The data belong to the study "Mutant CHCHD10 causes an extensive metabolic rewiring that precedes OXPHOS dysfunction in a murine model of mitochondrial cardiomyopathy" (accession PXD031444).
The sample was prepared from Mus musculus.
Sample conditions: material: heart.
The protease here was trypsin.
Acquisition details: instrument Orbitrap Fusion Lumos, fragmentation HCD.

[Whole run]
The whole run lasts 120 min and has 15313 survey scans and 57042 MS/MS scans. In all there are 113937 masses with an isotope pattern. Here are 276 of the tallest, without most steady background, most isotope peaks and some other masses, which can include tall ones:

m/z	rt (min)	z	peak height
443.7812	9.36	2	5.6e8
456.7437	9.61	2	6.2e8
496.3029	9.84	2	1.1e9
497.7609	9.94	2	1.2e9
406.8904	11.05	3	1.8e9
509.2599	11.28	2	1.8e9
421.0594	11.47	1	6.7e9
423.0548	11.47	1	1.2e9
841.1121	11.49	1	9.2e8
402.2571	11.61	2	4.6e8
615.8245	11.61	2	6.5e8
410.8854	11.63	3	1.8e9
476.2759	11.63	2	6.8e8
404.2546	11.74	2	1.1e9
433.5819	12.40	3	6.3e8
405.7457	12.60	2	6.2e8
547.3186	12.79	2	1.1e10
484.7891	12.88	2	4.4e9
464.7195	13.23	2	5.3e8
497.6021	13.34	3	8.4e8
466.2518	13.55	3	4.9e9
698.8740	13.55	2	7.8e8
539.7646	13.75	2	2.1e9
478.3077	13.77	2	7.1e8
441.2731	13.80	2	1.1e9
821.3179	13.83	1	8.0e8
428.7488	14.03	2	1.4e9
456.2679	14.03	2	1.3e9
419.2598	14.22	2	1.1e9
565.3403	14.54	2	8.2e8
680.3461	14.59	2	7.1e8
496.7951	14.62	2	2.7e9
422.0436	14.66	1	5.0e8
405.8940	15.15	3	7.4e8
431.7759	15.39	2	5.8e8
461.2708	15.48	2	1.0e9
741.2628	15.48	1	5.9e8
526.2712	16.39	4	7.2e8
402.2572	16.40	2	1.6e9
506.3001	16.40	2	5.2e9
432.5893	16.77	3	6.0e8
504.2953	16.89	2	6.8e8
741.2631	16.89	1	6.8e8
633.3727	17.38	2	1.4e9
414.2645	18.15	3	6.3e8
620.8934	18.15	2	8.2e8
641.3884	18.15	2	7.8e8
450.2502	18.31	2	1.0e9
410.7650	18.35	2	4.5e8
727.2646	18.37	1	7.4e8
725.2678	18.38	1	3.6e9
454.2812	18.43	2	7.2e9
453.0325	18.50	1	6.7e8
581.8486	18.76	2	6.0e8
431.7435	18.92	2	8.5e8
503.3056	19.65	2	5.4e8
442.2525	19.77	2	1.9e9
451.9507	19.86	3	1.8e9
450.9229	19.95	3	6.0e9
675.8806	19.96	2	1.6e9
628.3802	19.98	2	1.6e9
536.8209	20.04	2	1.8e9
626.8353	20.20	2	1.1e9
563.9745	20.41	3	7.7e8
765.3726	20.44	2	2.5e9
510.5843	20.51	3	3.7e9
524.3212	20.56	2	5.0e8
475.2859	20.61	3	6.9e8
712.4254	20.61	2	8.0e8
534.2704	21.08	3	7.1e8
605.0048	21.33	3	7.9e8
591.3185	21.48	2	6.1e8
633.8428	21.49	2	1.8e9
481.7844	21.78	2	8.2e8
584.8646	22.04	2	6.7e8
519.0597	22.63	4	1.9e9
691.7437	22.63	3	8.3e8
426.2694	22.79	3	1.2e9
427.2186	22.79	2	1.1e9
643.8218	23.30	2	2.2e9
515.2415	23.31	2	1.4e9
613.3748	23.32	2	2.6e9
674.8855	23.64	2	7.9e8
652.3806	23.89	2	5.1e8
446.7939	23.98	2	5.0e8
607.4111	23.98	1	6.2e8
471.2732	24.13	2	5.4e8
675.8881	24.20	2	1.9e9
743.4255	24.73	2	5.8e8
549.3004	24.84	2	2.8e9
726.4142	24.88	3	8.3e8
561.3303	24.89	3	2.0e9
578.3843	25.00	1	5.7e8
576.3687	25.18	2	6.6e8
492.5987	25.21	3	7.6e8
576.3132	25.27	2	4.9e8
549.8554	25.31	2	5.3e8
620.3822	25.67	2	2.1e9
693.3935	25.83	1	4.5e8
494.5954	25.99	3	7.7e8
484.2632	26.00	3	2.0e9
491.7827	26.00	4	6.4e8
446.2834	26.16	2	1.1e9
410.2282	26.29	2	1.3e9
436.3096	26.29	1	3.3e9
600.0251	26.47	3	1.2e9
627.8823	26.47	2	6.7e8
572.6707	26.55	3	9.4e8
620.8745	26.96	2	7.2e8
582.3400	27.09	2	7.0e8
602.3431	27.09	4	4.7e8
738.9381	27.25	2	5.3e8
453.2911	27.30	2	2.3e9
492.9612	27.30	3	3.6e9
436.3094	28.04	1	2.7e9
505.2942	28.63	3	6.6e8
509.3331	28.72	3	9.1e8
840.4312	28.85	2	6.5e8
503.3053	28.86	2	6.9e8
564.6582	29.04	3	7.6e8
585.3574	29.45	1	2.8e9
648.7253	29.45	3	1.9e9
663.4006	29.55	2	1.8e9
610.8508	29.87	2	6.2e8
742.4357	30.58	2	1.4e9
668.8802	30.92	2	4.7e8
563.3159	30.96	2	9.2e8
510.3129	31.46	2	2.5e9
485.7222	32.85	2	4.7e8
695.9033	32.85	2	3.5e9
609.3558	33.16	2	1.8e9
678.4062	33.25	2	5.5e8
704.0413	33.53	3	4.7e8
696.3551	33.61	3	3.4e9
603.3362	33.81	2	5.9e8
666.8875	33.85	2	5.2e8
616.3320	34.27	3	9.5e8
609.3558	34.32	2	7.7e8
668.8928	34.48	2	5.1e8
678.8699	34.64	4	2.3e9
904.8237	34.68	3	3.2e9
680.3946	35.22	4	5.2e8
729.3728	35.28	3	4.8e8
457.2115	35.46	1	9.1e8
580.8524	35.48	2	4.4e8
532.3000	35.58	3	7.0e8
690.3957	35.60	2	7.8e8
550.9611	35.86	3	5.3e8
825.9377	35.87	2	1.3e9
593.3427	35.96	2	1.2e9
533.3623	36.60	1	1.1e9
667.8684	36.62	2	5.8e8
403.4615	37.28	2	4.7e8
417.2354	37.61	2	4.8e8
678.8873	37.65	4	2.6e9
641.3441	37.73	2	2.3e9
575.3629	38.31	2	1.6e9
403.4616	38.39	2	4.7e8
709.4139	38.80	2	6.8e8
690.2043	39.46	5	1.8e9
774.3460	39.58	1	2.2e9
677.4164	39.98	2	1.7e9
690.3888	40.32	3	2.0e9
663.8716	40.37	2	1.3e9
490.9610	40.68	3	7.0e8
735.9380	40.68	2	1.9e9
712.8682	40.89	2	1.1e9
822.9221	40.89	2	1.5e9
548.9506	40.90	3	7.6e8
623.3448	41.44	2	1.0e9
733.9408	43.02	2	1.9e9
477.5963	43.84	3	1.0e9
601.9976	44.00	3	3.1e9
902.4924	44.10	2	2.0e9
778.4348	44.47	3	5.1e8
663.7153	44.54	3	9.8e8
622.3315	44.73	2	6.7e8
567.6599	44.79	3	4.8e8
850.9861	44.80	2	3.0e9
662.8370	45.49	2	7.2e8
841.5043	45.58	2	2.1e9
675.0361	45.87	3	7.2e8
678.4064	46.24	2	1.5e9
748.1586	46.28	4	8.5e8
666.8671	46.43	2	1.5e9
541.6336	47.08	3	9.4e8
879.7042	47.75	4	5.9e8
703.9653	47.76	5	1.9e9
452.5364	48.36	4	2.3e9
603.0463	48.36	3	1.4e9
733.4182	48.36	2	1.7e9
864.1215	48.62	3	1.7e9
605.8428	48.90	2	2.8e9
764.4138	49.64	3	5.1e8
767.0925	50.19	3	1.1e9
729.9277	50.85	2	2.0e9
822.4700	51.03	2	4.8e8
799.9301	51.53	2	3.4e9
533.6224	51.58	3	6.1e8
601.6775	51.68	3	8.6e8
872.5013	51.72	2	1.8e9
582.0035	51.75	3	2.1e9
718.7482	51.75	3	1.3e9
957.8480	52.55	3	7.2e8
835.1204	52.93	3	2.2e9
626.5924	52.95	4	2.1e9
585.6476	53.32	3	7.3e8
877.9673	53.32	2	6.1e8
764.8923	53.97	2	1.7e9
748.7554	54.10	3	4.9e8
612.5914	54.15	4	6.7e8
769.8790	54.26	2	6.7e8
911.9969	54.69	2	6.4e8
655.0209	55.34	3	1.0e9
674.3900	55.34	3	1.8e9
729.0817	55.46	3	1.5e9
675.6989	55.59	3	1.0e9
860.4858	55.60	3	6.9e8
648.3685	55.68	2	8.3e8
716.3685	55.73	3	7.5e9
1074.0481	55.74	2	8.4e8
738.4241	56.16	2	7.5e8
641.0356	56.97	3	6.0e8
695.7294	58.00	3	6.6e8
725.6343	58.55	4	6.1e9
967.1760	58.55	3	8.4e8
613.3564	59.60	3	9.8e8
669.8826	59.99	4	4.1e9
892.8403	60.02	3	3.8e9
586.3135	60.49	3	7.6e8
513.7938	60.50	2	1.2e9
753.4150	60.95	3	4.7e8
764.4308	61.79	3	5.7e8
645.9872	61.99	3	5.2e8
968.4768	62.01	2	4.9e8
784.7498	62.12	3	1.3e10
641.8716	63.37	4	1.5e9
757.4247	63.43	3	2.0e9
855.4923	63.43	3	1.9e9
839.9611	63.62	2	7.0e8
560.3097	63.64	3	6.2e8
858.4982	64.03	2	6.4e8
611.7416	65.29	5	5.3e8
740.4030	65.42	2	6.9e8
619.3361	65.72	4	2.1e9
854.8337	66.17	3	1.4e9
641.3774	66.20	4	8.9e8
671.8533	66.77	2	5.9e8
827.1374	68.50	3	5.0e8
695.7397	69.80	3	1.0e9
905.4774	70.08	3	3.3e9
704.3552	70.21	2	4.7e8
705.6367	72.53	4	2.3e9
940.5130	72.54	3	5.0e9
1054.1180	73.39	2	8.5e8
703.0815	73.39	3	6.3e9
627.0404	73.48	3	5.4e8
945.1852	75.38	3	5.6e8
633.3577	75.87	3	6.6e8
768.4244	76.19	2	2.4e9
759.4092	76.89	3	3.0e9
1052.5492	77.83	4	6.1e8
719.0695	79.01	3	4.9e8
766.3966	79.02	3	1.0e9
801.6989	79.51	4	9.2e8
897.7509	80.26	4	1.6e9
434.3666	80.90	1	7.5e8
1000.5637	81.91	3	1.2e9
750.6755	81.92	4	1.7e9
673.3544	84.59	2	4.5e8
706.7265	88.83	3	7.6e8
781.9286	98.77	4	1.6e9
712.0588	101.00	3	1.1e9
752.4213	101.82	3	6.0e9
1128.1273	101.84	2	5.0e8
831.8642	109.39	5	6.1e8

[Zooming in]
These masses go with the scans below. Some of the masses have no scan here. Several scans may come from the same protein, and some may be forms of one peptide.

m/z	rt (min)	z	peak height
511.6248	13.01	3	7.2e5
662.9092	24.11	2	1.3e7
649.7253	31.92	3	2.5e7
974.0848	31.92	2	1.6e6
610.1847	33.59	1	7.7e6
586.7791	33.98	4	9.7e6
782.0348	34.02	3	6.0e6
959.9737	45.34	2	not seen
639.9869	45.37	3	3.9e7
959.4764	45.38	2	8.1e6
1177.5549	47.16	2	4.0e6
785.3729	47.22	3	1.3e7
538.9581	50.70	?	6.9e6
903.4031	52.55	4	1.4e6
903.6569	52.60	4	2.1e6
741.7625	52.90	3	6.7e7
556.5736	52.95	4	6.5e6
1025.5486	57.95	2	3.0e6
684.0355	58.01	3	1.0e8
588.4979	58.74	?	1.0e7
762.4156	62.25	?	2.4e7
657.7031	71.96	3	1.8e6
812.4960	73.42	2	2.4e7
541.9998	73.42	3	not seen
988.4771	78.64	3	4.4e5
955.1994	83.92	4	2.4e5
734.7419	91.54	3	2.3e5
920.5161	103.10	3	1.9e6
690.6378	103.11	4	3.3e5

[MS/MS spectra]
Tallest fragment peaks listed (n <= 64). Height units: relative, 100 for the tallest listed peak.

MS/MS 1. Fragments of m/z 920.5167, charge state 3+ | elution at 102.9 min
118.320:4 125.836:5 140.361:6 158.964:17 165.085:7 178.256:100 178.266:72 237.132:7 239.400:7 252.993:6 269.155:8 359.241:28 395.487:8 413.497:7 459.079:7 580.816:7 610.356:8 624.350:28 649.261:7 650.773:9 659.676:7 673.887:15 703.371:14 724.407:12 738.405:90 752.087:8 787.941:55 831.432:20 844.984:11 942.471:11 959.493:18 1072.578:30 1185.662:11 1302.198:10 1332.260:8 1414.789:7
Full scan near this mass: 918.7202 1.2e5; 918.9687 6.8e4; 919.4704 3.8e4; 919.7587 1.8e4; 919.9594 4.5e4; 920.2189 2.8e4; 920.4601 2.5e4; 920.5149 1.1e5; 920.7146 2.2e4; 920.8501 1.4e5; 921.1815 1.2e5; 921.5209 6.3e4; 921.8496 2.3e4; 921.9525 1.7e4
Sequence: [+304.2071]-ERVETLSQVEVILQQSAADIAR - probable, 90%
Source protein: Laminin subunit beta-1 (Lamb1, P02469)
Marked peaks: 359.241 -> y3, 624.350 -> b8 2+, 673.887 -> b9 2+, 703.371 -> y7, 738.405 -> b10 2+, 787.941 -> b11 2+, 831.432 -> y8, 942.471 -> y9-NH3, 959.493 -> y9, 1072.578 -> y10, 1185.662 -> y11

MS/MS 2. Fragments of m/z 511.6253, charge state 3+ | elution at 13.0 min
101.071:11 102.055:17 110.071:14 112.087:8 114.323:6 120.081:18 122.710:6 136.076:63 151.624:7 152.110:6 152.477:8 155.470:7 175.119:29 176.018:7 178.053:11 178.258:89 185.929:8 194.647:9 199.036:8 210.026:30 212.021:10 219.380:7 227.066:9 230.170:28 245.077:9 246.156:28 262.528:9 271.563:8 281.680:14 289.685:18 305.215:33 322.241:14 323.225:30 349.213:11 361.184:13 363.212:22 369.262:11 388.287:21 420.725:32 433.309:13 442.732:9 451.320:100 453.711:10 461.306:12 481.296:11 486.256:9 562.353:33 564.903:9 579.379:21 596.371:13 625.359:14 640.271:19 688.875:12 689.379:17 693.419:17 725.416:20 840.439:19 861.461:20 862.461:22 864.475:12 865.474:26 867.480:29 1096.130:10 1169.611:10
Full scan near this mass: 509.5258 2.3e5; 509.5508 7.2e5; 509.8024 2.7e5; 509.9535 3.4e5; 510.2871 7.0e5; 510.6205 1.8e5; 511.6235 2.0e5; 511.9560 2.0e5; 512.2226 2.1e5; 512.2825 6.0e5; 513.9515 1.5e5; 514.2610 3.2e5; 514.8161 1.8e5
Sequence: [+304.2071]-KYEDNQK[+304.2071] - outside chance, 35%; alternatively K[+304.2071]YEDNQK[+304.2071] - outside chance, 35%; alternatively another sequence or form - outside chance, 30%
The fragments leave the site open.
Source protein: Laminin subunit beta-1 (Lamb1, P02469), if the peptide is right
Marked peaks for the leading candidate: 101.071 -> imm(Q), 102.055 -> imm(E), 136.076 -> imm(Y), 281.680 -> y2-NH3 2+, 289.685 -> b2-H2O 2+, 305.215 -> tag ion, 363.212 -> b3 2+, 420.725 -> b4 2+, 433.309 -> b1, 451.320 -> y1, 562.353 -> y2-NH3, 579.379 -> y2, 596.371 -> b2, 693.419 -> y3, 725.416 -> b3, 840.439 -> b4

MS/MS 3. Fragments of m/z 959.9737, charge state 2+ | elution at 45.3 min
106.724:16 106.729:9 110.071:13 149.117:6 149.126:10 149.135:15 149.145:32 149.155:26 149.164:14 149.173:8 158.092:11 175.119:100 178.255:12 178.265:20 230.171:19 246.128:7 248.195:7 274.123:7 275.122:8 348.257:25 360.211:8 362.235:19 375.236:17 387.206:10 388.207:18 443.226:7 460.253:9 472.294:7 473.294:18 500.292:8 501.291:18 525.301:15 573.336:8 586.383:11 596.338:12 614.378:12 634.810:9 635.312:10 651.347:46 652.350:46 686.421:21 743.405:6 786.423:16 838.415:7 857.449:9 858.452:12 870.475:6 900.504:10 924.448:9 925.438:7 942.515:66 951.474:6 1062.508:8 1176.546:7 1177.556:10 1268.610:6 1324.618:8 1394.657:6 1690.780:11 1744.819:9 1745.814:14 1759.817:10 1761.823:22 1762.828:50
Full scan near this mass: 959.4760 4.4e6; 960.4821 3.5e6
Sequence: unidentified

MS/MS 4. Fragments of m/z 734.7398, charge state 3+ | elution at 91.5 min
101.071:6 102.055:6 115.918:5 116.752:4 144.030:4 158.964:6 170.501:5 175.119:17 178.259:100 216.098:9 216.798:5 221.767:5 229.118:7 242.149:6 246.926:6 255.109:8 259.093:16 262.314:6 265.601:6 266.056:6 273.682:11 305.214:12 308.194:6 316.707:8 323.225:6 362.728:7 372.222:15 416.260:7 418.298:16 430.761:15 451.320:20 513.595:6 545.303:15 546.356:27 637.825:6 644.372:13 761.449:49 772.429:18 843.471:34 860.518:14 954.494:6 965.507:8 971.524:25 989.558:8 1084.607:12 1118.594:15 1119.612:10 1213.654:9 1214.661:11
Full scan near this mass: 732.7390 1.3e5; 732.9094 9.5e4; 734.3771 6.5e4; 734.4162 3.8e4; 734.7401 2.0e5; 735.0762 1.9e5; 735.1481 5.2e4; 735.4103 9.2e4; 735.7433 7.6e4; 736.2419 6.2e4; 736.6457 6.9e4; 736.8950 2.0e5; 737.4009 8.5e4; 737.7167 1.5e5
Sequence: [+304.2071]-LQSQVEELQAQVEQLR - secure, 99%
Source protein: Cerebellar degeneration-related protein 2-like (Cdr2l, A2A6T1)
Marked peaks: 101.071 -> imm(Q), 102.055 -> imm(E), 175.119 -> y1, 216.098 -> internal QS, 229.118 -> internal VE, 242.149 -> internal LQ, 259.093 -> internal EE, 305.214 -> tag ion, 416.260 -> y3, 418.298 -> b1, 545.303 -> y4, 546.356 -> b2, 644.372 -> y5, 761.449 -> b4, 772.429 -> y6, 843.471 -> y7, 860.518 -> b5, 954.494 -> y8-NH3, 971.524 -> y8, 989.558 -> b6, 1084.607 -> y9, 1118.594 -> b7, 1213.654 -> y10, 1214.661 -> b8-NH3

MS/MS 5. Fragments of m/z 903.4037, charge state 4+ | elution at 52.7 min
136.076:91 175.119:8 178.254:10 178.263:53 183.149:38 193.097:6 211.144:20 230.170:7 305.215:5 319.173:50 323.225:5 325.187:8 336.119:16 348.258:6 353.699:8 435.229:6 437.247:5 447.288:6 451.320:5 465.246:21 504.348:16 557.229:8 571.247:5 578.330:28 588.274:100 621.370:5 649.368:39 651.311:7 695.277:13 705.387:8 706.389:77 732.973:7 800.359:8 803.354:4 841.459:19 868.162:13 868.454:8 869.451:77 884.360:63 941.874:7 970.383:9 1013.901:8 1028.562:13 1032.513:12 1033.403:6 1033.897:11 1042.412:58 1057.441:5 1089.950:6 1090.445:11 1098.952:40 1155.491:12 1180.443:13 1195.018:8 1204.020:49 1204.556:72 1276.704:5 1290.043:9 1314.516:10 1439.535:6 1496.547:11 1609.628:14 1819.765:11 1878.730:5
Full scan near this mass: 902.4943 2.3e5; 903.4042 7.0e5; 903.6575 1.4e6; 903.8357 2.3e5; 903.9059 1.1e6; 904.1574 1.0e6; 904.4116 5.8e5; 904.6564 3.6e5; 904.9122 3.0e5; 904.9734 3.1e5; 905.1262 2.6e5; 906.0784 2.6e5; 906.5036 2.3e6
Sequence: [+304.2071]-C[+57.0215]LAGYYGDPIIGSGDHC[+57.0215]RPC[+57.0215]PC[+57.0215]PDGPDSGR - secure, 99%
Source protein: Laminin subunit beta-1 (Lamb1, P02469)
Marked peaks: 136.076 -> imm(Y), 175.119 -> y1, 183.149 -> internal PI-CO, 211.144 -> internal PI, 305.215 -> tag ion, 319.173 -> y3, 336.119 -> internal YGD, 437.247 -> a1, 465.246 -> b1, 571.247 -> y6-NH3, 578.330 -> b2, 588.274 -> y6, 621.370 -> a3, 649.368 -> b3, 695.277 -> y19 3+, 706.389 -> b4, 732.973 -> y20 3+, 800.359 -> y8, 841.459 -> a5, 869.451 -> b5, 884.360 -> y15 2+, 941.874 -> y16 2+, 970.383 -> y17 2+, 1013.901 -> y18 2+, 1032.513 -> b6, 1033.403 -> y19-H2O 2+, 1033.897 -> y19-NH3 2+, 1042.412 -> y19 2+, 1057.441 -> y10, 1089.950 -> y20-H2O 2+, 1090.445 -> y20-NH3 2+, 1098.952 -> y20 2+, 1155.491 -> y21 2+, 1195.018 -> y22-H2O 2+, 1204.020 -> y22 2+, 1204.556 -> b8, 1290.043 -> y24 2+, 1314.516 -> y12

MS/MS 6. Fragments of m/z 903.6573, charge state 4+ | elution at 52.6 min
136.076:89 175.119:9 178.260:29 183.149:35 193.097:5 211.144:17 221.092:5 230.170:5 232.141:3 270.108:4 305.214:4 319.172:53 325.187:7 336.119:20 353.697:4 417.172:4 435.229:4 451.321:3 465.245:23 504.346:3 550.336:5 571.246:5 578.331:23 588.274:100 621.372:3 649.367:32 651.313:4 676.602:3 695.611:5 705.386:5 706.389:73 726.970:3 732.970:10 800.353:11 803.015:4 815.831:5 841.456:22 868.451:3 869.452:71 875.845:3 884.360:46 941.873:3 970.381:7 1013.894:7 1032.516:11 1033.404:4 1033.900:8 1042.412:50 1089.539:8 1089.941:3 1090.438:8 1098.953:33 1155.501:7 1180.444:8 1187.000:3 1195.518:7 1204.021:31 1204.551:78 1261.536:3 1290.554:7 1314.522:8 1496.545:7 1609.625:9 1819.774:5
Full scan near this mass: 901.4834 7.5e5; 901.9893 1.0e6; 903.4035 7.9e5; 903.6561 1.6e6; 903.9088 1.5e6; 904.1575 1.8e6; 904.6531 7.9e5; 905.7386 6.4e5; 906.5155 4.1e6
Sequence: [+304.2071]-C[+57.0215]LAGYYGDPIIGSGDHC[+57.0215]RPC[+57.0215]PC[+57.0215]PDGPDSGR selected as M+1 - secure, 99%
Source protein: Laminin subunit beta-1 (Lamb1, P02469)
Marked peaks: 136.076 -> imm(Y), 175.119 -> y1, 183.149 -> internal PI-CO, 193.097 -> internal GY-CO, 211.144 -> internal PI, 221.092 -> internal GY, 232.141 -> y2, 270.108 -> internal GDP, 305.214 -> tag ion, 319.172 -> y3, 336.119 -> internal YGD, 417.172 -> y4-NH3, 465.245 -> b1, 550.336 -> a2, 571.246 -> y6-NH3, 578.331 -> b2, 588.274 -> y6, 621.372 -> a3, 649.367 -> b3, 706.389 -> b4, 732.970 -> y20 3+, 800.353 -> y8, 803.015 -> y22 3+, 815.831 -> y14 2+, 841.456 -> a5, 869.452 -> b5, 875.845 -> y15-NH3 2+, 884.360 -> y15 2+, 941.873 -> y16 2+, 970.381 -> y17 2+, 1013.894 -> y18 2+, 1032.516 -> b6, 1033.404 -> y19-H2O 2+, 1033.900 -> y19-NH3 2+, 1042.412 -> y19 2+, 1089.539 -> b7, 1089.941 -> y20-H2O 2+, 1090.438 -> y20-NH3 2+, 1098.953 -> y20 2+, 1155.501 -> y21 2+, 1195.518 -> y22-NH3 2+, 1204.021 -> y22 2+, 1261.536 -> y23 2+, 1314.522 -> y12

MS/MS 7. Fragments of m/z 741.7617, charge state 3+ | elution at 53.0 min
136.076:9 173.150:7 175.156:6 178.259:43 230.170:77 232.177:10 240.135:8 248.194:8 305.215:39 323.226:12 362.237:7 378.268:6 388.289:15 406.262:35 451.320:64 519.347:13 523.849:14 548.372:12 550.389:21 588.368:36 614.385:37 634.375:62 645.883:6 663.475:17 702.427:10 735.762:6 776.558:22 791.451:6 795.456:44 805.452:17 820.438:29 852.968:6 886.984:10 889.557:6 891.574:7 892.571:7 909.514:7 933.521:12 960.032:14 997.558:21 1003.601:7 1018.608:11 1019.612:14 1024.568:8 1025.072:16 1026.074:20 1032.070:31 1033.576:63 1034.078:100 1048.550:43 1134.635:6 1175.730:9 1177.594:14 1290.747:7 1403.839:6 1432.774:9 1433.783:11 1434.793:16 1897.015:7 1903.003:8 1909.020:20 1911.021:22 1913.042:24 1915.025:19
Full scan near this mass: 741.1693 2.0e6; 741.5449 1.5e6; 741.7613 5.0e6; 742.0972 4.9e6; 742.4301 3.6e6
Sequence: [+304.2071]-TLDGELDEK[+304.2071]YK[+304.2071] - secure, 99%
Source protein: Laminin subunit beta-1 (Lamb1, P02469)
Marked peaks: 136.076 -> imm(Y), 305.215 -> tag ion, 378.268 -> a1, 406.262 -> b1, 451.320 -> y1, 519.347 -> b2, 523.849 -> y3 2+, 588.368 -> y4 2+, 614.385 -> y2, 634.375 -> b3, 645.883 -> y5 2+, 702.427 -> y6 2+, 735.762 -> precursor-H2O 3+, 795.456 -> y8 2+, 805.452 -> b9 2+, 820.438 -> b5, 852.968 -> y9 2+, 886.984 -> b10 2+, 909.514 -> y10 2+, 933.521 -> b6, 1048.550 -> b7, 1175.730 -> y4, 1177.594 -> b8, 1290.747 -> y5, 1403.839 -> y6

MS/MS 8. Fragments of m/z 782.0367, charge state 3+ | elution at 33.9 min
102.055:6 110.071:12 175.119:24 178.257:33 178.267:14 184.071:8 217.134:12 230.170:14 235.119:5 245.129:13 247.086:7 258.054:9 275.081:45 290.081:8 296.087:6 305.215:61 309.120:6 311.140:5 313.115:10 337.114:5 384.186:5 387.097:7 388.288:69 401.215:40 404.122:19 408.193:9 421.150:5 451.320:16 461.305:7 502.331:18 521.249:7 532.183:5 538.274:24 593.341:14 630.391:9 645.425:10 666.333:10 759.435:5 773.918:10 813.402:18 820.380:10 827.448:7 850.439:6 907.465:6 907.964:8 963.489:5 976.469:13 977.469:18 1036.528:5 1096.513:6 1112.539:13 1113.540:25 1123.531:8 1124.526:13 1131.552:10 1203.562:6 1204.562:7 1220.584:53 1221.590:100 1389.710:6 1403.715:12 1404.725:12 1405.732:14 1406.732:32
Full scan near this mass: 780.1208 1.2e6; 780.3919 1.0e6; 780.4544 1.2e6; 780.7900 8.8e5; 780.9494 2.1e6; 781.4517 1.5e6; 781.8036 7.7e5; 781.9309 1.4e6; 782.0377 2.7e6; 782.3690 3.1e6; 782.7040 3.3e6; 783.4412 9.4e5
Sequence: NC[+57.0215]EQC[+57.0215]K[+304.2071]PFYFQHPER - secure, 99%
Source protein: Laminin subunit beta-1 (Lamb1, P02469)
Marked peaks: 102.055 -> imm(E), 110.071 -> imm(H), 175.119 -> y1, 217.134 -> internal PF-CO, 235.119 -> internal HP, 245.129 -> internal PF, 247.086 -> a2, 258.054 -> b2-NH3, 275.081 -> b2, 290.081 -> internal C[+57.0215]E, 305.215 -> tag ion, 311.140 -> internal FY, 384.186 -> y3-NH3, 387.097 -> b3-NH3, 401.215 -> y3, 404.122 -> b3, 408.193 -> internal PFY, 521.249 -> y4-NH3, 532.183 -> b4, 538.274 -> y4, 593.341 -> internal C[+57.0215]K[+304.2071], 666.333 -> y5, 813.402 -> y6, 820.380 -> internal PFYFQH, 850.439 -> internal EQC[+57.0215]K[+304.2071], 976.469 -> y7, 1123.531 -> y8, 1124.526 -> b6, 1203.562 -> b7-H2O, 1204.562 -> b7-H2O M+1, 1220.584 -> y9

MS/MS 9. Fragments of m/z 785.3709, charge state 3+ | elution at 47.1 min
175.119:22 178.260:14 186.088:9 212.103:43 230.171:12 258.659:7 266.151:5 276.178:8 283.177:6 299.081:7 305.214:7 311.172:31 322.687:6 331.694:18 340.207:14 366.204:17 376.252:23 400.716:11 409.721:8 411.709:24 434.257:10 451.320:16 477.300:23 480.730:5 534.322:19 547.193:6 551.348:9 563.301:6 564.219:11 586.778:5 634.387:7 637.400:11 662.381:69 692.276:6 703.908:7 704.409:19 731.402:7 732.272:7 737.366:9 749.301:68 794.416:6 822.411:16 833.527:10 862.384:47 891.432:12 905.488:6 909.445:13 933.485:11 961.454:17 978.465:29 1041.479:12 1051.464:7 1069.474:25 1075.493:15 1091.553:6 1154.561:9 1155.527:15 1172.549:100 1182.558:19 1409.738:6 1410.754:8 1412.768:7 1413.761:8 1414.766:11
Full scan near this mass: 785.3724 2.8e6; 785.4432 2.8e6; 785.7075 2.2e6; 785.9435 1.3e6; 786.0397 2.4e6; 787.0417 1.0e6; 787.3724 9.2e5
Sequence: [+304.2071]-ATGQC[+57.0215]SC[+57.0215]LPNVIGQNC[+57.0215]DR - secure, 99%
Source protein: Laminin subunit beta-1 (Lamb1, P02469)
Marked peaks: 175.119 -> y1, 186.088 -> internal GQ, 212.103 -> internal PN, 305.214 -> tag ion, 311.172 -> internal PNV, 376.252 -> b1, 477.300 -> b2, 534.322 -> b3, 547.193 -> y4-NH3, 564.219 -> y4, 586.778 -> y10 2+, 634.387 -> a4, 662.381 -> b4, 692.276 -> y5, 732.272 -> y6-NH3, 749.301 -> y6, 794.416 -> a5, 822.411 -> b5, 862.384 -> y7, 891.432 -> b6-H2O, 909.445 -> b6, 961.454 -> y8, 1041.479 -> a7, 1051.464 -> b7-H2O, 1069.474 -> b7, 1075.493 -> y9, 1154.561 -> a8, 1155.527 -> y10-NH3, 1172.549 -> y10, 1182.558 -> b8

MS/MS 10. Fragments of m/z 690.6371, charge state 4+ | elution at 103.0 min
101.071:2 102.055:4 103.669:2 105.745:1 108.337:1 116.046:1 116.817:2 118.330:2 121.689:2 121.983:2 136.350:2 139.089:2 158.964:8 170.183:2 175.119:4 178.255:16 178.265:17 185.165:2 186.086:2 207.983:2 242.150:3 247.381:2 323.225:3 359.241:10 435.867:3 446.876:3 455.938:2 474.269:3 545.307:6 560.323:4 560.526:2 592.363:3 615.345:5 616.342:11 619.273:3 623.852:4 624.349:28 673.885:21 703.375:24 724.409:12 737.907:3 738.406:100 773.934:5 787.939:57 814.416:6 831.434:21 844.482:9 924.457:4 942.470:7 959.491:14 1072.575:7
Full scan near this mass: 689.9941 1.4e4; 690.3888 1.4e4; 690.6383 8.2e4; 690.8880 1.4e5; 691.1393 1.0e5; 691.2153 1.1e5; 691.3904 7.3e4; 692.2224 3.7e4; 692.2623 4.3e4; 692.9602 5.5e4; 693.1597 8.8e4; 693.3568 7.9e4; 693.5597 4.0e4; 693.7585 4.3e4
The same neutral mass as scan 1, in a different charge state and at about the same time. Recurring here: that scan's b9 2+, b10 2+, b11 2+, y3, y7, y8, y9 and y10.
Sequence: [+304.2071]-ERVETLSQVEVILQQSAADIAR - secure, 99%
Source protein: Laminin subunit beta-1 (Lamb1, P02469)
Marked peaks: 101.071 -> imm(Q), 102.055 -> imm(E), 175.119 -> y1, 242.150 -> internal LQ, 359.241 -> y3, 474.269 -> y4, 545.307 -> y5, 560.323 -> b7 2+, 615.345 -> b8-H2O 2+, 616.342 -> y6, 624.349 -> b8 2+, 673.885 -> b9 2+, 703.375 -> y7, 738.406 -> b10 2+, 787.939 -> b11 2+, 831.434 -> y8, 844.482 -> b12 2+, 942.470 -> y9-NH3, 959.491 -> y9, 1072.575 -> y10

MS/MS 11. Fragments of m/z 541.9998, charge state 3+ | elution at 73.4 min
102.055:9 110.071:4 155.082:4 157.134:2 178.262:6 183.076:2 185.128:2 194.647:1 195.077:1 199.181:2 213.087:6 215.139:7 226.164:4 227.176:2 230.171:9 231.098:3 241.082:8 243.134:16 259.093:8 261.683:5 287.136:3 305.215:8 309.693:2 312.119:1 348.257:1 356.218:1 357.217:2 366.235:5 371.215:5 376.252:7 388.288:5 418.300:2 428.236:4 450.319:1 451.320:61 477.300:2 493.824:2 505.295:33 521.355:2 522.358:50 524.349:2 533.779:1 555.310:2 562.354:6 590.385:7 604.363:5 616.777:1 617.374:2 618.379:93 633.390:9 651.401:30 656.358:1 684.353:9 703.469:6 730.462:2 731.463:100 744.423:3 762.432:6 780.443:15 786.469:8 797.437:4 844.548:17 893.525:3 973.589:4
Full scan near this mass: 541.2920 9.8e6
Sequence: [+304.2071]-AELLLEEAK[+304.2071] - secure, 99%
Source protein: Laminin subunit beta-1 (Lamb1, P02469)
Marked peaks: 102.055 -> imm(E), 199.181 -> internal LL-CO, 215.139 -> internal EL-CO, 226.164 -> y1 2+, 227.176 -> internal LL, 231.098 -> internal EE-CO, 241.082 -> internal EE-H2O, 243.134 -> internal EL, 259.093 -> internal EE, 261.683 -> y2 2+, 305.215 -> tag ion, 348.257 -> a1, 356.218 -> internal ELL, 376.252 -> b1, 451.320 -> y1, 477.300 -> a2, 505.295 -> b2, 522.358 -> y2, 590.385 -> a3, 618.379 -> b3, 633.390 -> y3-H2O, 651.401 -> y3, 703.469 -> a4, 731.463 -> b4, 762.432 -> y4-H2O, 780.443 -> y4, 844.548 -> b5, 893.525 -> y5, 973.589 -> b6

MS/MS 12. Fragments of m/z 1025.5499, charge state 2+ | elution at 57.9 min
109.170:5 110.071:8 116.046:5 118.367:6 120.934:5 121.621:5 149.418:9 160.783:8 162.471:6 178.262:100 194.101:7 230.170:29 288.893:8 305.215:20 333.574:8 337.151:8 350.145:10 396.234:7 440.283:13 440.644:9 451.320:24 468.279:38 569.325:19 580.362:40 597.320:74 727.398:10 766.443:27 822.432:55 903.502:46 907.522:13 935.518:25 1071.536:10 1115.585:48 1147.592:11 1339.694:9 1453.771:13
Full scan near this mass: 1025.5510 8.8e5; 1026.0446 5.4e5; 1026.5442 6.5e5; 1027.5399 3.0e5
Sequence: [+304.2071]-YEPQLPDHWEK[+304.2071] - secure, 99%
Source protein: Laminin subunit beta-1 (Lamb1, P02469)
Marked peaks: 110.071 -> imm(H), 305.215 -> tag ion, 350.145 -> internal PDH, 440.283 -> a1, 451.320 -> y1, 468.279 -> b1, 569.325 -> a2, 580.362 -> y2, 597.320 -> b2, 727.398 -> y9 2+, 766.443 -> y3, 822.432 -> b4, 903.502 -> y4, 907.522 -> a5, 935.518 -> b5, 1115.585 -> y6, 1147.592 -> b7, 1339.694 -> y8-NH3, 1453.771 -> y9

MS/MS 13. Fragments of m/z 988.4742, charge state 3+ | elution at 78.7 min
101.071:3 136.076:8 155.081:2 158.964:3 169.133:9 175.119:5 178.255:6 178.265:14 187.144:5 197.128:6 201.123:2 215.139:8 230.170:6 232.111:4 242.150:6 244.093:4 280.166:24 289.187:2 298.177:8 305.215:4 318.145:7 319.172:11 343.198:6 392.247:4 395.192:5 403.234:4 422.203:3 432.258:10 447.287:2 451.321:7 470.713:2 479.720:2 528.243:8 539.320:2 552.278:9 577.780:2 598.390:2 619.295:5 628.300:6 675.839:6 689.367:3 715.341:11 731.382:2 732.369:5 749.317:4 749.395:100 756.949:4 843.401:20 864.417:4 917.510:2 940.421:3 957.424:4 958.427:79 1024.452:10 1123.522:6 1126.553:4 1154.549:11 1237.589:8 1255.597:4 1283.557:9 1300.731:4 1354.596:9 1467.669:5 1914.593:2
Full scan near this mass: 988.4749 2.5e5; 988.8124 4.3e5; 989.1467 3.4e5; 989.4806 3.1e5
Sequence: [+304.2071]-SC[+57.0215]YQDPVTLQLAC[+57.0215]VC[+57.0215]DPGYIGSR - secure, 99%
Source protein: Laminin subunit beta-1 (Lamb1, P02469)
Marked peaks: 101.071 -> imm(Q), 136.076 -> imm(Y), 155.081 -> internal PG, 169.133 -> internal PV-CO, 175.119 -> y1, 187.144 -> internal TL-CO, 197.128 -> internal PV, 201.123 -> internal VT, 215.139 -> internal TL, 242.150 -> internal LQ, 244.093 -> internal QD, 280.166 -> internal PVT-H2O, 298.177 -> internal PVT, 305.215 -> tag ion, 318.145 -> internal PGY, 319.172 -> y3, 343.198 -> internal TLQ, 392.247 -> b1, 432.258 -> y4, 539.320 -> internal PVTLQ, 552.278 -> b2, 715.341 -> b3, 731.382 -> y7-H2O, 732.369 -> y7-NH3, 749.395 -> y7, 843.401 -> b4, 864.417 -> y8, 940.421 -> b5-H2O, 958.427 -> b5, 1024.452 -> y9, 1123.522 -> y10, 1126.553 -> a7, 1154.549 -> b7, 1237.589 -> b8-H2O, 1255.597 -> b8, 1283.557 -> y11, 1354.596 -> y12, 1467.669 -> y13

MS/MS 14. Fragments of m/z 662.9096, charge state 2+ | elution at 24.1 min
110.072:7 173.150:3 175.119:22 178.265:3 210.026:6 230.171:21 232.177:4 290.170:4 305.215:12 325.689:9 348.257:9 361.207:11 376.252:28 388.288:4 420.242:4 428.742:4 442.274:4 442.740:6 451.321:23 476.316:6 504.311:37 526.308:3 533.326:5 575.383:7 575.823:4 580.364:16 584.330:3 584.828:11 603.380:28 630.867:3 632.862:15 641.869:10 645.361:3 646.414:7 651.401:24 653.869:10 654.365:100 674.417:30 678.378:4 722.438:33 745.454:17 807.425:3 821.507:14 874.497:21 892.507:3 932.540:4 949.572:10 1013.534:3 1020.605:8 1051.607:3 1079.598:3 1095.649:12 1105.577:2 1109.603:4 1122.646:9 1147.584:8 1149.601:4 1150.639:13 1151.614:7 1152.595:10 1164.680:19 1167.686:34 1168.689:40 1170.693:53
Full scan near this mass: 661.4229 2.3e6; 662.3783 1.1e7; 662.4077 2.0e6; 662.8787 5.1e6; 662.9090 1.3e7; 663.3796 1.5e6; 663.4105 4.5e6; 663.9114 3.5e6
Sequence: [+304.2071]-AQVAAEK[+304.2071] - secure, 99%
Source protein: Laminin subunit beta-1 (Lamb1, P02469)
Marked peaks: 305.215 -> tag ion, 348.257 -> a1, 376.252 -> b1, 451.321 -> y1, 476.316 -> a2, 504.311 -> b2, 575.383 -> a3, 580.364 -> y2, 603.380 -> b3, 651.401 -> y3, 674.417 -> b4, 722.438 -> y4, 745.454 -> b5, 821.507 -> y5, 874.497 -> b6, 932.540 -> y6-NH3, 949.572 -> y6

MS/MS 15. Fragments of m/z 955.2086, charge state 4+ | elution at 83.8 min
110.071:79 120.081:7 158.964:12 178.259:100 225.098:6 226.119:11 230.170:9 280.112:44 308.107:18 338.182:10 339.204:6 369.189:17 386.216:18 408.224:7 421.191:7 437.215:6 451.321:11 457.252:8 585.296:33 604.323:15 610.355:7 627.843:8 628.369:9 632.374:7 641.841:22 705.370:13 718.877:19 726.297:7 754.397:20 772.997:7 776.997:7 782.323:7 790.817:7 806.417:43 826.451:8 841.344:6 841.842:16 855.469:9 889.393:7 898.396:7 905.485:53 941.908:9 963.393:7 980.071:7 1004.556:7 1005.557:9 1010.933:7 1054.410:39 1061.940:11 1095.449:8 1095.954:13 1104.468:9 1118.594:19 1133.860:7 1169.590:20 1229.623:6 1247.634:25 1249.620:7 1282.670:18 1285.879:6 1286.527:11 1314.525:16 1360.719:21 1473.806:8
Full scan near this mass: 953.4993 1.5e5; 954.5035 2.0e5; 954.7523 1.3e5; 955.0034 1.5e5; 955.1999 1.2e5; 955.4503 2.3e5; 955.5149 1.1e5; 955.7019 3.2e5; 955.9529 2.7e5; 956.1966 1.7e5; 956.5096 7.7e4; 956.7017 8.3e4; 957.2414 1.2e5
Sequence: C[+57.0215]FIC[+57.0215]DSRDPYHETLNPDSHLIENVVTTFAPNR - probable, 90%
Source protein: Laminin subunit beta-1 (Lamb1, P02469)
Marked peaks: 110.071 -> imm(H), 120.081 -> imm(F), 225.098 -> internal SH, 280.112 -> a2, 308.107 -> b2, 338.182 -> internal SHL, 369.189 -> y3-NH3, 386.216 -> y3, 421.191 -> b3, 457.252 -> y4, 604.323 -> y5, 705.370 -> y6, 726.297 -> b11 2+, 782.323 -> b19 3+, 790.817 -> b12 2+, 806.417 -> y7, 841.344 -> b13 2+, 905.485 -> y8, 1004.556 -> y9, 1005.557 -> y9 M+1, 1054.410 -> b8, 1095.449 -> b18-H2O 2+, 1095.954 -> b18-NH3 2+, 1104.468 -> b18 2+, 1118.594 -> y10, 1229.623 -> y11-H2O, 1247.634 -> y11, 1286.527 -> a10, 1314.525 -> b10, 1360.719 -> y12, 1473.806 -> y13

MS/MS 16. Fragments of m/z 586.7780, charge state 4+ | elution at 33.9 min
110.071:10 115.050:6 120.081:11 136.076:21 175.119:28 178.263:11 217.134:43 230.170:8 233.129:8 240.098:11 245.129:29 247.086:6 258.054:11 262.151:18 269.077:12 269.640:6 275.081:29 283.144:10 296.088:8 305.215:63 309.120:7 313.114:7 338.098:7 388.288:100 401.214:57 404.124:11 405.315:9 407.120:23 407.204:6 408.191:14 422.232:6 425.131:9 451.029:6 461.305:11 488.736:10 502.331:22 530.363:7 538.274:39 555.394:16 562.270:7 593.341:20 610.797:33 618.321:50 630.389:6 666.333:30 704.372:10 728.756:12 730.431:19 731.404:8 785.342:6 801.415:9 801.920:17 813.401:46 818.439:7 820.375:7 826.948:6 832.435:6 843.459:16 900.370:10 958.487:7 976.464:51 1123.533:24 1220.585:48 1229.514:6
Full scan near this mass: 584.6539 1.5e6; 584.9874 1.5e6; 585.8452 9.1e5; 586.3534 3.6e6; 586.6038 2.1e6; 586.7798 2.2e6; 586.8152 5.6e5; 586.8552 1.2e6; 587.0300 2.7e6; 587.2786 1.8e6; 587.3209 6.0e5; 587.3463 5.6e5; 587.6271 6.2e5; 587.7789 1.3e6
Same neutral mass as scan 8, in a different charge state and at about the same time. The peaks in common include that scan's y1, y3, y4, y5, y6, y7, y8 and y9.
Sequence: NC[+57.0215]EQC[+57.0215]K[+304.2071]PFYFQHPER - secure, 99%
Source protein: Laminin subunit beta-1 (Lamb1, P02469)
Marked peaks: 110.071 -> imm(H), 120.081 -> imm(F), 136.076 -> imm(Y), 175.119 -> y1, 217.134 -> internal PF-CO, 245.129 -> internal PF, 247.086 -> a2, 258.054 -> b2-NH3, 269.640 -> y4 2+, 275.081 -> b2, 305.215 -> tag ion, 401.214 -> y3, 404.124 -> b3, 407.204 -> y6 2+, 408.191 -> internal PFY, 488.736 -> y7 2+, 530.363 -> internal K[+304.2071]P, 538.274 -> y4, 562.270 -> y8 2+, 593.341 -> internal C[+57.0215]K[+304.2071], 610.797 -> y9 2+, 666.333 -> y5, 813.401 -> y6, 818.439 -> y10-NH3 2+, 820.375 -> internal PFYFQH, 826.948 -> y10 2+, 976.464 -> y7, 1123.533 -> y8, 1220.585 -> y9

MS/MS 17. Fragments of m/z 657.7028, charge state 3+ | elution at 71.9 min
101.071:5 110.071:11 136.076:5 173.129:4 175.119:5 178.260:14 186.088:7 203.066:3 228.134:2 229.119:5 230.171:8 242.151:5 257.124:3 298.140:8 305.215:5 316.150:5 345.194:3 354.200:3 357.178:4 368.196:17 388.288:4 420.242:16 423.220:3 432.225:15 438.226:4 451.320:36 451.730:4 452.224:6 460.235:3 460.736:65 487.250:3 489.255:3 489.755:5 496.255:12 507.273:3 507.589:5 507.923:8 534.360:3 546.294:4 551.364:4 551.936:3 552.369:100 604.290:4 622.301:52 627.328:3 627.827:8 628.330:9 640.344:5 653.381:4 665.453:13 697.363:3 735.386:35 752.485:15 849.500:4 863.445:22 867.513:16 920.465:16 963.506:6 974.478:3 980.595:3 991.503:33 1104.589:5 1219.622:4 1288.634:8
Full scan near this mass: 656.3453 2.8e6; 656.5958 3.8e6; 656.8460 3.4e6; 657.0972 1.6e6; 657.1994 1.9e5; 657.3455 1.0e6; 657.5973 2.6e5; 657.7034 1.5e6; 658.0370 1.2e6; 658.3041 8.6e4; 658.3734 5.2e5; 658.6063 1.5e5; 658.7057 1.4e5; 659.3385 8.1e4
Sequence: [+304.2071]-N[+0.9840]SDIQGALDSITK[+304.2071] - secure, 99%
Source protein: Laminin subunit beta-1 (Lamb1, P02469)
Marked peaks: 101.071 -> imm(Q), 186.088 -> internal QG, 203.066 -> internal SD, 229.119 -> internal DI, 242.151 -> internal IQ, 257.124 -> internal QGA, 298.140 -> internal SDI-H2O, 305.215 -> tag ion, 316.150 -> internal SDI, 357.178 -> internal DIQ, 420.242 -> b1, 451.320 -> y1, 507.273 -> b2, 534.360 -> y2-H2O, 552.369 -> y2, 604.290 -> b3-H2O, 622.301 -> b3, 665.453 -> y3, 735.386 -> b4, 752.485 -> y4, 849.500 -> y5-H2O, 863.445 -> b5, 867.513 -> y5, 920.465 -> b6, 963.506 -> a7, 974.478 -> b7-NH3, 980.595 -> y6, 991.503 -> b7, 1104.589 -> b8, 1219.622 -> b9, 1288.634 -> b10-H2O

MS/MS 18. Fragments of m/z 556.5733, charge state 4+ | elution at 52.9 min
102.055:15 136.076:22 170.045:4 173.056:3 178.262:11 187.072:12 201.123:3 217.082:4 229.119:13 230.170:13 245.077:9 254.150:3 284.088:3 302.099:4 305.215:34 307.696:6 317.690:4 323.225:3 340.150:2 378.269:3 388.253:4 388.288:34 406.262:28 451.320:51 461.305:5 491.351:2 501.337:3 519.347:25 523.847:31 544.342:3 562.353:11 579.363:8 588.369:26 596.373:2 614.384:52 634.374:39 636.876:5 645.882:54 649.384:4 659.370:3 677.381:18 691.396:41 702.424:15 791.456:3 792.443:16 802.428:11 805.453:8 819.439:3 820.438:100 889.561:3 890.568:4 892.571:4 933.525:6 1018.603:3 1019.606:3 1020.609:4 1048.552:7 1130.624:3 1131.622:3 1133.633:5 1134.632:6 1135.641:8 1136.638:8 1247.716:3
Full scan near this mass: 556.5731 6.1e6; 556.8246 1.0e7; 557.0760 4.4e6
The same neutral mass as scan 7, at another charge and at about the same time. The peaks in common include that scan's b7, b9 2+, y1, y2, y3 2+, y4 2+, y5 2+ and y6 2+.
Sequence: [+304.2071]-TLDGELDEK[+304.2071]YK[+304.2071] - secure, 99%
Source protein: Laminin subunit beta-1 (Lamb1, P02469)
Marked peaks: 102.055 -> imm(E), 136.076 -> imm(Y), 173.056 -> internal DG, 187.072 -> internal GE, 201.123 -> internal LD-CO, 217.082 -> internal DE-CO, 229.119 -> internal LD, 245.077 -> internal DE, 284.088 -> internal DGE-H2O, 302.099 -> internal DGE, 305.215 -> tag ion, 307.696 -> y2 2+, 378.269 -> a1, 406.262 -> b1, 451.320 -> y1, 491.351 -> a2, 501.337 -> b2-H2O, 519.347 -> b2, 523.847 -> y3 2+, 544.342 -> internal EK[+304.2071]-H2O, 562.353 -> internal EK[+304.2071], 579.363 -> y4-H2O 2+, 588.369 -> y4 2+, 596.373 -> y2-H2O, 614.384 -> y2, 634.374 -> b3, 636.876 -> y5-H2O 2+, 645.882 -> y5 2+, 659.370 -> internal DEK[+304.2071]-H2O, 677.381 -> internal DEK[+304.2071], 691.396 -> b4, 702.424 -> y6 2+, 792.443 -> a5, 802.428 -> b5-H2O, 805.453 -> b9 2+, 820.438 -> b5, 933.525 -> b6, 1048.552 -> b7

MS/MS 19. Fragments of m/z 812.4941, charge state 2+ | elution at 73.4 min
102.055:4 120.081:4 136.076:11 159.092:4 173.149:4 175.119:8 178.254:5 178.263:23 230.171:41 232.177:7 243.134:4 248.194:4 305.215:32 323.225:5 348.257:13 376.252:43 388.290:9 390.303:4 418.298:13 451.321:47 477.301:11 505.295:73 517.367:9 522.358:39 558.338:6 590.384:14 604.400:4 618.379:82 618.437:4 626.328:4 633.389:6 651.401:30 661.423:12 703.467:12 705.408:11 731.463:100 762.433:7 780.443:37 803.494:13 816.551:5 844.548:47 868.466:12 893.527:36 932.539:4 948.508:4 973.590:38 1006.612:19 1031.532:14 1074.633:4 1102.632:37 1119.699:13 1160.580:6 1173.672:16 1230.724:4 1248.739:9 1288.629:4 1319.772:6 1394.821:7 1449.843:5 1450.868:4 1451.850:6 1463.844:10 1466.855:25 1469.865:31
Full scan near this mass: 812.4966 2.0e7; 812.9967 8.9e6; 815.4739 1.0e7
The same neutral mass as scan 11, at another charge and at about the same time. Recurring here: that scan's b4, b5, b6, y1, y2, y3, y4 and y5.
Sequence: [+304.2071]-AELLLEEAK[+304.2071] - secure, 99%
Source protein: Laminin subunit beta-1 (Lamb1, P02469)
Marked peaks: 102.055 -> imm(E), 243.134 -> internal EL, 305.215 -> tag ion, 348.257 -> a1, 376.252 -> b1, 451.321 -> y1, 477.301 -> a2, 505.295 -> b2, 522.358 -> y2, 590.384 -> a3, 618.379 -> b3, 633.389 -> y3-H2O, 651.401 -> y3, 703.467 -> a4, 731.463 -> b4, 762.433 -> y4-H2O, 780.443 -> y4, 803.494 -> precursor-H2O 2+, 816.551 -> a5, 844.548 -> b5, 893.527 -> y5, 973.590 -> b6, 1006.612 -> y6, 1074.633 -> a7, 1102.632 -> b7, 1119.699 -> y7, 1173.672 -> b8, 1230.724 -> y8-H2O, 1248.739 -> y8
Looks chimeric with: [+304.2071]-IVSGAAETDQEYYFGQVVR (3+), giving 175.119 -> y1, 517.367 -> b2, 558.338 -> y5, 604.400 -> b3, 661.423 -> b4, 705.408 -> y6, 868.466 -> y7, 932.539 -> b7, 1031.532 -> y8, 1160.580 -> y9, 1288.629 -> y10

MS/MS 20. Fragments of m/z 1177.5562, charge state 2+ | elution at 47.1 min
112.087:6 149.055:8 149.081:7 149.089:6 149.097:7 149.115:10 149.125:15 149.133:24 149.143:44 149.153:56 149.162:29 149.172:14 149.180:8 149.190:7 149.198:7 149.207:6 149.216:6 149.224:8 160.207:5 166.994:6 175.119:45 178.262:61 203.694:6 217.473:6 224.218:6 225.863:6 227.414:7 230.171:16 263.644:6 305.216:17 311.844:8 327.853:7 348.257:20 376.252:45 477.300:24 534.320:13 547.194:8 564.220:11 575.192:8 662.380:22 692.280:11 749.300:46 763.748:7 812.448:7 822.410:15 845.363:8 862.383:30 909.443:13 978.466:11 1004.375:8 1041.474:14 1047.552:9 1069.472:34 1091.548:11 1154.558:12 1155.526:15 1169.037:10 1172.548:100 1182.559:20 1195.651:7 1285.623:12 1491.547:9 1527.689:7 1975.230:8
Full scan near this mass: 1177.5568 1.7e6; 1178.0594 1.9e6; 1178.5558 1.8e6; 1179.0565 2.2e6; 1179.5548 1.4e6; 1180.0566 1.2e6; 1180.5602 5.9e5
The same neutral mass as scan 9, in a different charge state and at about the same time. The peaks in common include that scan's b7, b8, y1, y4, y5, y6, y7 and y10.
Sequence: [+304.2071]-ATGQC[+57.0215]SC[+57.0215]LPNVIGQNC[+57.0215]DR - secure, 99%
Source protein: Laminin subunit beta-1 (Lamb1, P02469)
Marked peaks: 112.087 -> imm(R-NH3), 175.119 -> y1, 305.216 -> tag ion, 348.257 -> a1, 376.252 -> b1, 477.300 -> b2, 534.320 -> b3, 547.194 -> y4-NH3, 564.220 -> y4, 662.380 -> b4, 692.280 -> y5, 749.300 -> y6, 822.410 -> b5, 845.363 -> y7-NH3, 862.383 -> y7, 909.443 -> b6, 1041.474 -> a7, 1069.472 -> b7, 1154.558 -> a8, 1155.526 -> y10-NH3, 1169.037 -> precursor-NH3 2+, 1172.548 -> y10, 1182.559 -> b8, 1285.623 -> y11

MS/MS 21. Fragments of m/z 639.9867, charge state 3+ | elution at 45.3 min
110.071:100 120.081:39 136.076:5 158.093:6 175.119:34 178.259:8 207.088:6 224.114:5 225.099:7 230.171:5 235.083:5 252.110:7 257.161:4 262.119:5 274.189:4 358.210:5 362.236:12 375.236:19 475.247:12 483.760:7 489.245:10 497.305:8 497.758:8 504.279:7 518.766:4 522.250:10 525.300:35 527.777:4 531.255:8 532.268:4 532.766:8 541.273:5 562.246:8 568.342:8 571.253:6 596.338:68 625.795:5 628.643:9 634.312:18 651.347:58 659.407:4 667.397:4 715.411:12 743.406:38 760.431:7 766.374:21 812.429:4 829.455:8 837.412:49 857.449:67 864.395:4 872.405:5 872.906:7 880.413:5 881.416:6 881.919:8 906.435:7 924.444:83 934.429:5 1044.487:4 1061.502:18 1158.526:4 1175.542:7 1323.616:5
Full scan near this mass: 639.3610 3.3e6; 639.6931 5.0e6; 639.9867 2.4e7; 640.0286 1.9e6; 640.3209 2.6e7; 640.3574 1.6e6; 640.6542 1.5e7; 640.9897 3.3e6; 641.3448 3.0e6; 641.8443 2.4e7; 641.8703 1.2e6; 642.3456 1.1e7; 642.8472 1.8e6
Sequence: [+304.2071]-GYAFNHSADFETVR - secure, 99%
Source protein: Actin-related protein 2 (Actr2, P61161)
Marked peaks: 110.071 -> imm(H), 120.081 -> imm(F), 136.076 -> imm(Y), 158.093 -> y1-NH3, 175.119 -> y1, 207.088 -> internal HS-H2O, 224.114 -> internal NH-CO, 225.099 -> internal HS, 252.110 -> internal NH, 257.161 -> y2-NH3, 262.119 -> internal FN, 274.189 -> y2, 358.210 -> y3-NH3, 362.236 -> b1, 375.236 -> y3, 489.245 -> b6-NH3 2+, 497.305 -> a2, 497.758 -> b6 2+, 504.279 -> y4, 522.250 -> y9-H2O 2+, 525.300 -> b2, 531.255 -> y9 2+, 532.268 -> b7-H2O 2+, 532.766 -> b7-NH3 2+, 541.273 -> b7 2+, 568.342 -> a3, 596.338 -> b3, 625.795 -> b9-NH3 2+, 634.312 -> b9 2+, 651.347 -> y5, 715.411 -> a4, 743.406 -> b4, 766.374 -> y6, 829.455 -> a5, 837.412 -> y7, 857.449 -> b5, 906.435 -> y8-H2O, 924.444 -> y8, 1061.502 -> y9, 1158.526 -> y10-NH3, 1175.542 -> y10

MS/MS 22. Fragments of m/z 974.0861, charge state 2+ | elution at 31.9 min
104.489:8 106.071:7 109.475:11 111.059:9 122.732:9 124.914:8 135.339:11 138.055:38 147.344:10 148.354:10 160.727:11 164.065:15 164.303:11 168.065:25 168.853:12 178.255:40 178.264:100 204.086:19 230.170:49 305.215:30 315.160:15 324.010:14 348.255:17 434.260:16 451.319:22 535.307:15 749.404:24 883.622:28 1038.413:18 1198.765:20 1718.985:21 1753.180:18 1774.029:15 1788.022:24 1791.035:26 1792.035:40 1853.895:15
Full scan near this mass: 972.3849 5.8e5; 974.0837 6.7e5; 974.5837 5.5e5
Sequence: [+304.2071]-ETVDSVEK[+304.2071]K[+304.2071] - secure, 99%
Source protein: Laminin subunit beta-1 (Lamb1, P02469)
Marked peaks: 305.215 -> tag ion, 434.260 -> b1, 451.319 -> y1, 535.307 -> b2, 749.404 -> b4, 883.622 -> y2, 1198.765 -> y5

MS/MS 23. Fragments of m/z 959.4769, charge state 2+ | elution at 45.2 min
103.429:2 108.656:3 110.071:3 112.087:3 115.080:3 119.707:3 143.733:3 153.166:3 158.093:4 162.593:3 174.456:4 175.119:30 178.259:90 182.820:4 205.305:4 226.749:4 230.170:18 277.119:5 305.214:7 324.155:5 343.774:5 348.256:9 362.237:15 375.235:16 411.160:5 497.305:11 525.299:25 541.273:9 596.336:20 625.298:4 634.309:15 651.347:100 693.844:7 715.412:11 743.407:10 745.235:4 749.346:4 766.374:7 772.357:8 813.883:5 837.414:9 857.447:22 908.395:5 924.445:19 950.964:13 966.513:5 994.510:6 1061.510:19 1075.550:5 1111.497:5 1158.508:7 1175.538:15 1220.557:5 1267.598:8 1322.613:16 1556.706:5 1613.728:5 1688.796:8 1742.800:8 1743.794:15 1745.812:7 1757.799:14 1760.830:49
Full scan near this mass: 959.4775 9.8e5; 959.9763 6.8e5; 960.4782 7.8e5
The same neutral mass as scan 21, at another charge and at about the same time. The peaks in common include that scan's y1, y3, y5, y6, y7, y8, y9 and y10.
Sequence: [+304.2071]-GYAFNHSADFETVR - secure, 99%
Source protein: Actin-related protein 2 (Actr2, P61161)
Marked peaks: 110.071 -> imm(H), 112.087 -> imm(R-NH3), 158.093 -> y1-NH3, 175.119 -> y1, 277.119 -> internal FE, 305.214 -> tag ion, 362.237 -> b1, 375.235 -> y3, 411.160 -> internal HSAD, 497.305 -> a2, 525.299 -> b2, 541.273 -> b7 2+, 596.336 -> b3, 625.298 -> b9-H2O 2+, 634.309 -> b9 2+, 651.347 -> y5, 715.412 -> a4, 743.407 -> b4, 749.346 -> y6-NH3, 766.374 -> y6, 772.357 -> b11 2+, 813.883 -> b12-H2O 2+, 837.414 -> y7, 857.447 -> b5, 924.445 -> y8, 950.964 -> precursor-NH3 2+, 966.513 -> a6, 994.510 -> b6, 1061.510 -> y9, 1158.508 -> y10-NH3, 1175.538 -> y10, 1267.598 -> b9, 1322.613 -> y11, 1556.706 -> y13

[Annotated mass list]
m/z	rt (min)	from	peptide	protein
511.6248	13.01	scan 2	[+304.2071]-KYEDNQK[+304.2071] (only a guess)	Lamb1, if the peptide is right
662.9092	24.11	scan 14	[+304.2071]-AQVAAEK[+304.2071]	Lamb1
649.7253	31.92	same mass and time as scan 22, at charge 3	[+304.2071]-ETVDSVEK[+304.2071]K[+304.2071]	Lamb1
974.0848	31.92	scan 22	[+304.2071]-ETVDSVEK[+304.2071]K[+304.2071]	Lamb1
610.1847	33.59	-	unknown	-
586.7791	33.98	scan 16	NC[+57.0215]EQC[+57.0215]K[+304.2071]PFYFQHPER	Lamb1
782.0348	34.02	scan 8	NC[+57.0215]EQC[+57.0215]K[+304.2071]PFYFQHPER	Lamb1
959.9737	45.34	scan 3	unknown	-
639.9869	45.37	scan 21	[+304.2071]-GYAFNHSADFETVR	Actr2
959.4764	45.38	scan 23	[+304.2071]-GYAFNHSADFETVR	Actr2
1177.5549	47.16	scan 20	[+304.2071]-ATGQC[+57.0215]SC[+57.0215]LPNVIGQNC[+57.0215]DR	Lamb1
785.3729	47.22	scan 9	[+304.2071]-ATGQC[+57.0215]SC[+57.0215]LPNVIGQNC[+57.0215]DR	Lamb1
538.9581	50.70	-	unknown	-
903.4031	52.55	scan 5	[+304.2071]-C[+57.0215]LAGYYGDPIIGSGDHC[+57.0215]RPC[+57.0215]PC[+57.0215]PDGPDSGR	Lamb1
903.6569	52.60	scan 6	[+304.2071]-C[+57.0215]LAGYYGDPIIGSGDHC[+57.0215]RPC[+57.0215]PC[+57.0215]PDGPDSGR selected as M+1	Lamb1
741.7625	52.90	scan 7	[+304.2071]-TLDGELDEK[+304.2071]YK[+304.2071]	Lamb1
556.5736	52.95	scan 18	[+304.2071]-TLDGELDEK[+304.2071]YK[+304.2071]	Lamb1
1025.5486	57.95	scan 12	[+304.2071]-YEPQLPDHWEK[+304.2071]	Lamb1
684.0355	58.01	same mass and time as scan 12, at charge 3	[+304.2071]-YEPQLPDHWEK[+304.2071]	Lamb1
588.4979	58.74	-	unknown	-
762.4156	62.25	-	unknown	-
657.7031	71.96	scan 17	[+304.2071]-N[+0.9840]SDIQGALDSITK[+304.2071]	Lamb1
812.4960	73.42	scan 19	[+304.2071]-AELLLEEAK[+304.2071]	Lamb1
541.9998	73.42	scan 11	[+304.2071]-AELLLEEAK[+304.2071]	Lamb1
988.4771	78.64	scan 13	[+304.2071]-SC[+57.0215]YQDPVTLQLAC[+57.0215]VC[+57.0215]DPGYIGSR	Lamb1
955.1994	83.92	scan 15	C[+57.0215]FIC[+57.0215]DSRDPYHETLNPDSHLIENVVTTFAPNR	Lamb1
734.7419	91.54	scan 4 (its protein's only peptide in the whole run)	[+304.2071]-LQSQVEELQAQVEQLR	Cdr2l (rests on one peptide)
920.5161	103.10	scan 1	[+304.2071]-ERVETLSQVEVILQQSAADIAR	Lamb1
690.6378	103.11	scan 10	[+304.2071]-ERVETLSQVEVILQQSAADIAR	Lamb1

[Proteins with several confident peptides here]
- Scans 1, 5, 6, 7, 8, 9, 10, 11, 12, 13, 14, 15, 16, 17, 18, 19, 20 and 22: 12 peptides of Laminin subunit beta-1 (Lamb1, P02469). These scans cover residues 76-107, 373-387, 616-626, 898-927, 932-954, 1050-1067, 1218-1226, 1311-1323, 1549-1579, 1605-1611 and 1689-1699 of its 1786 residues. Scan 2 may belong here too.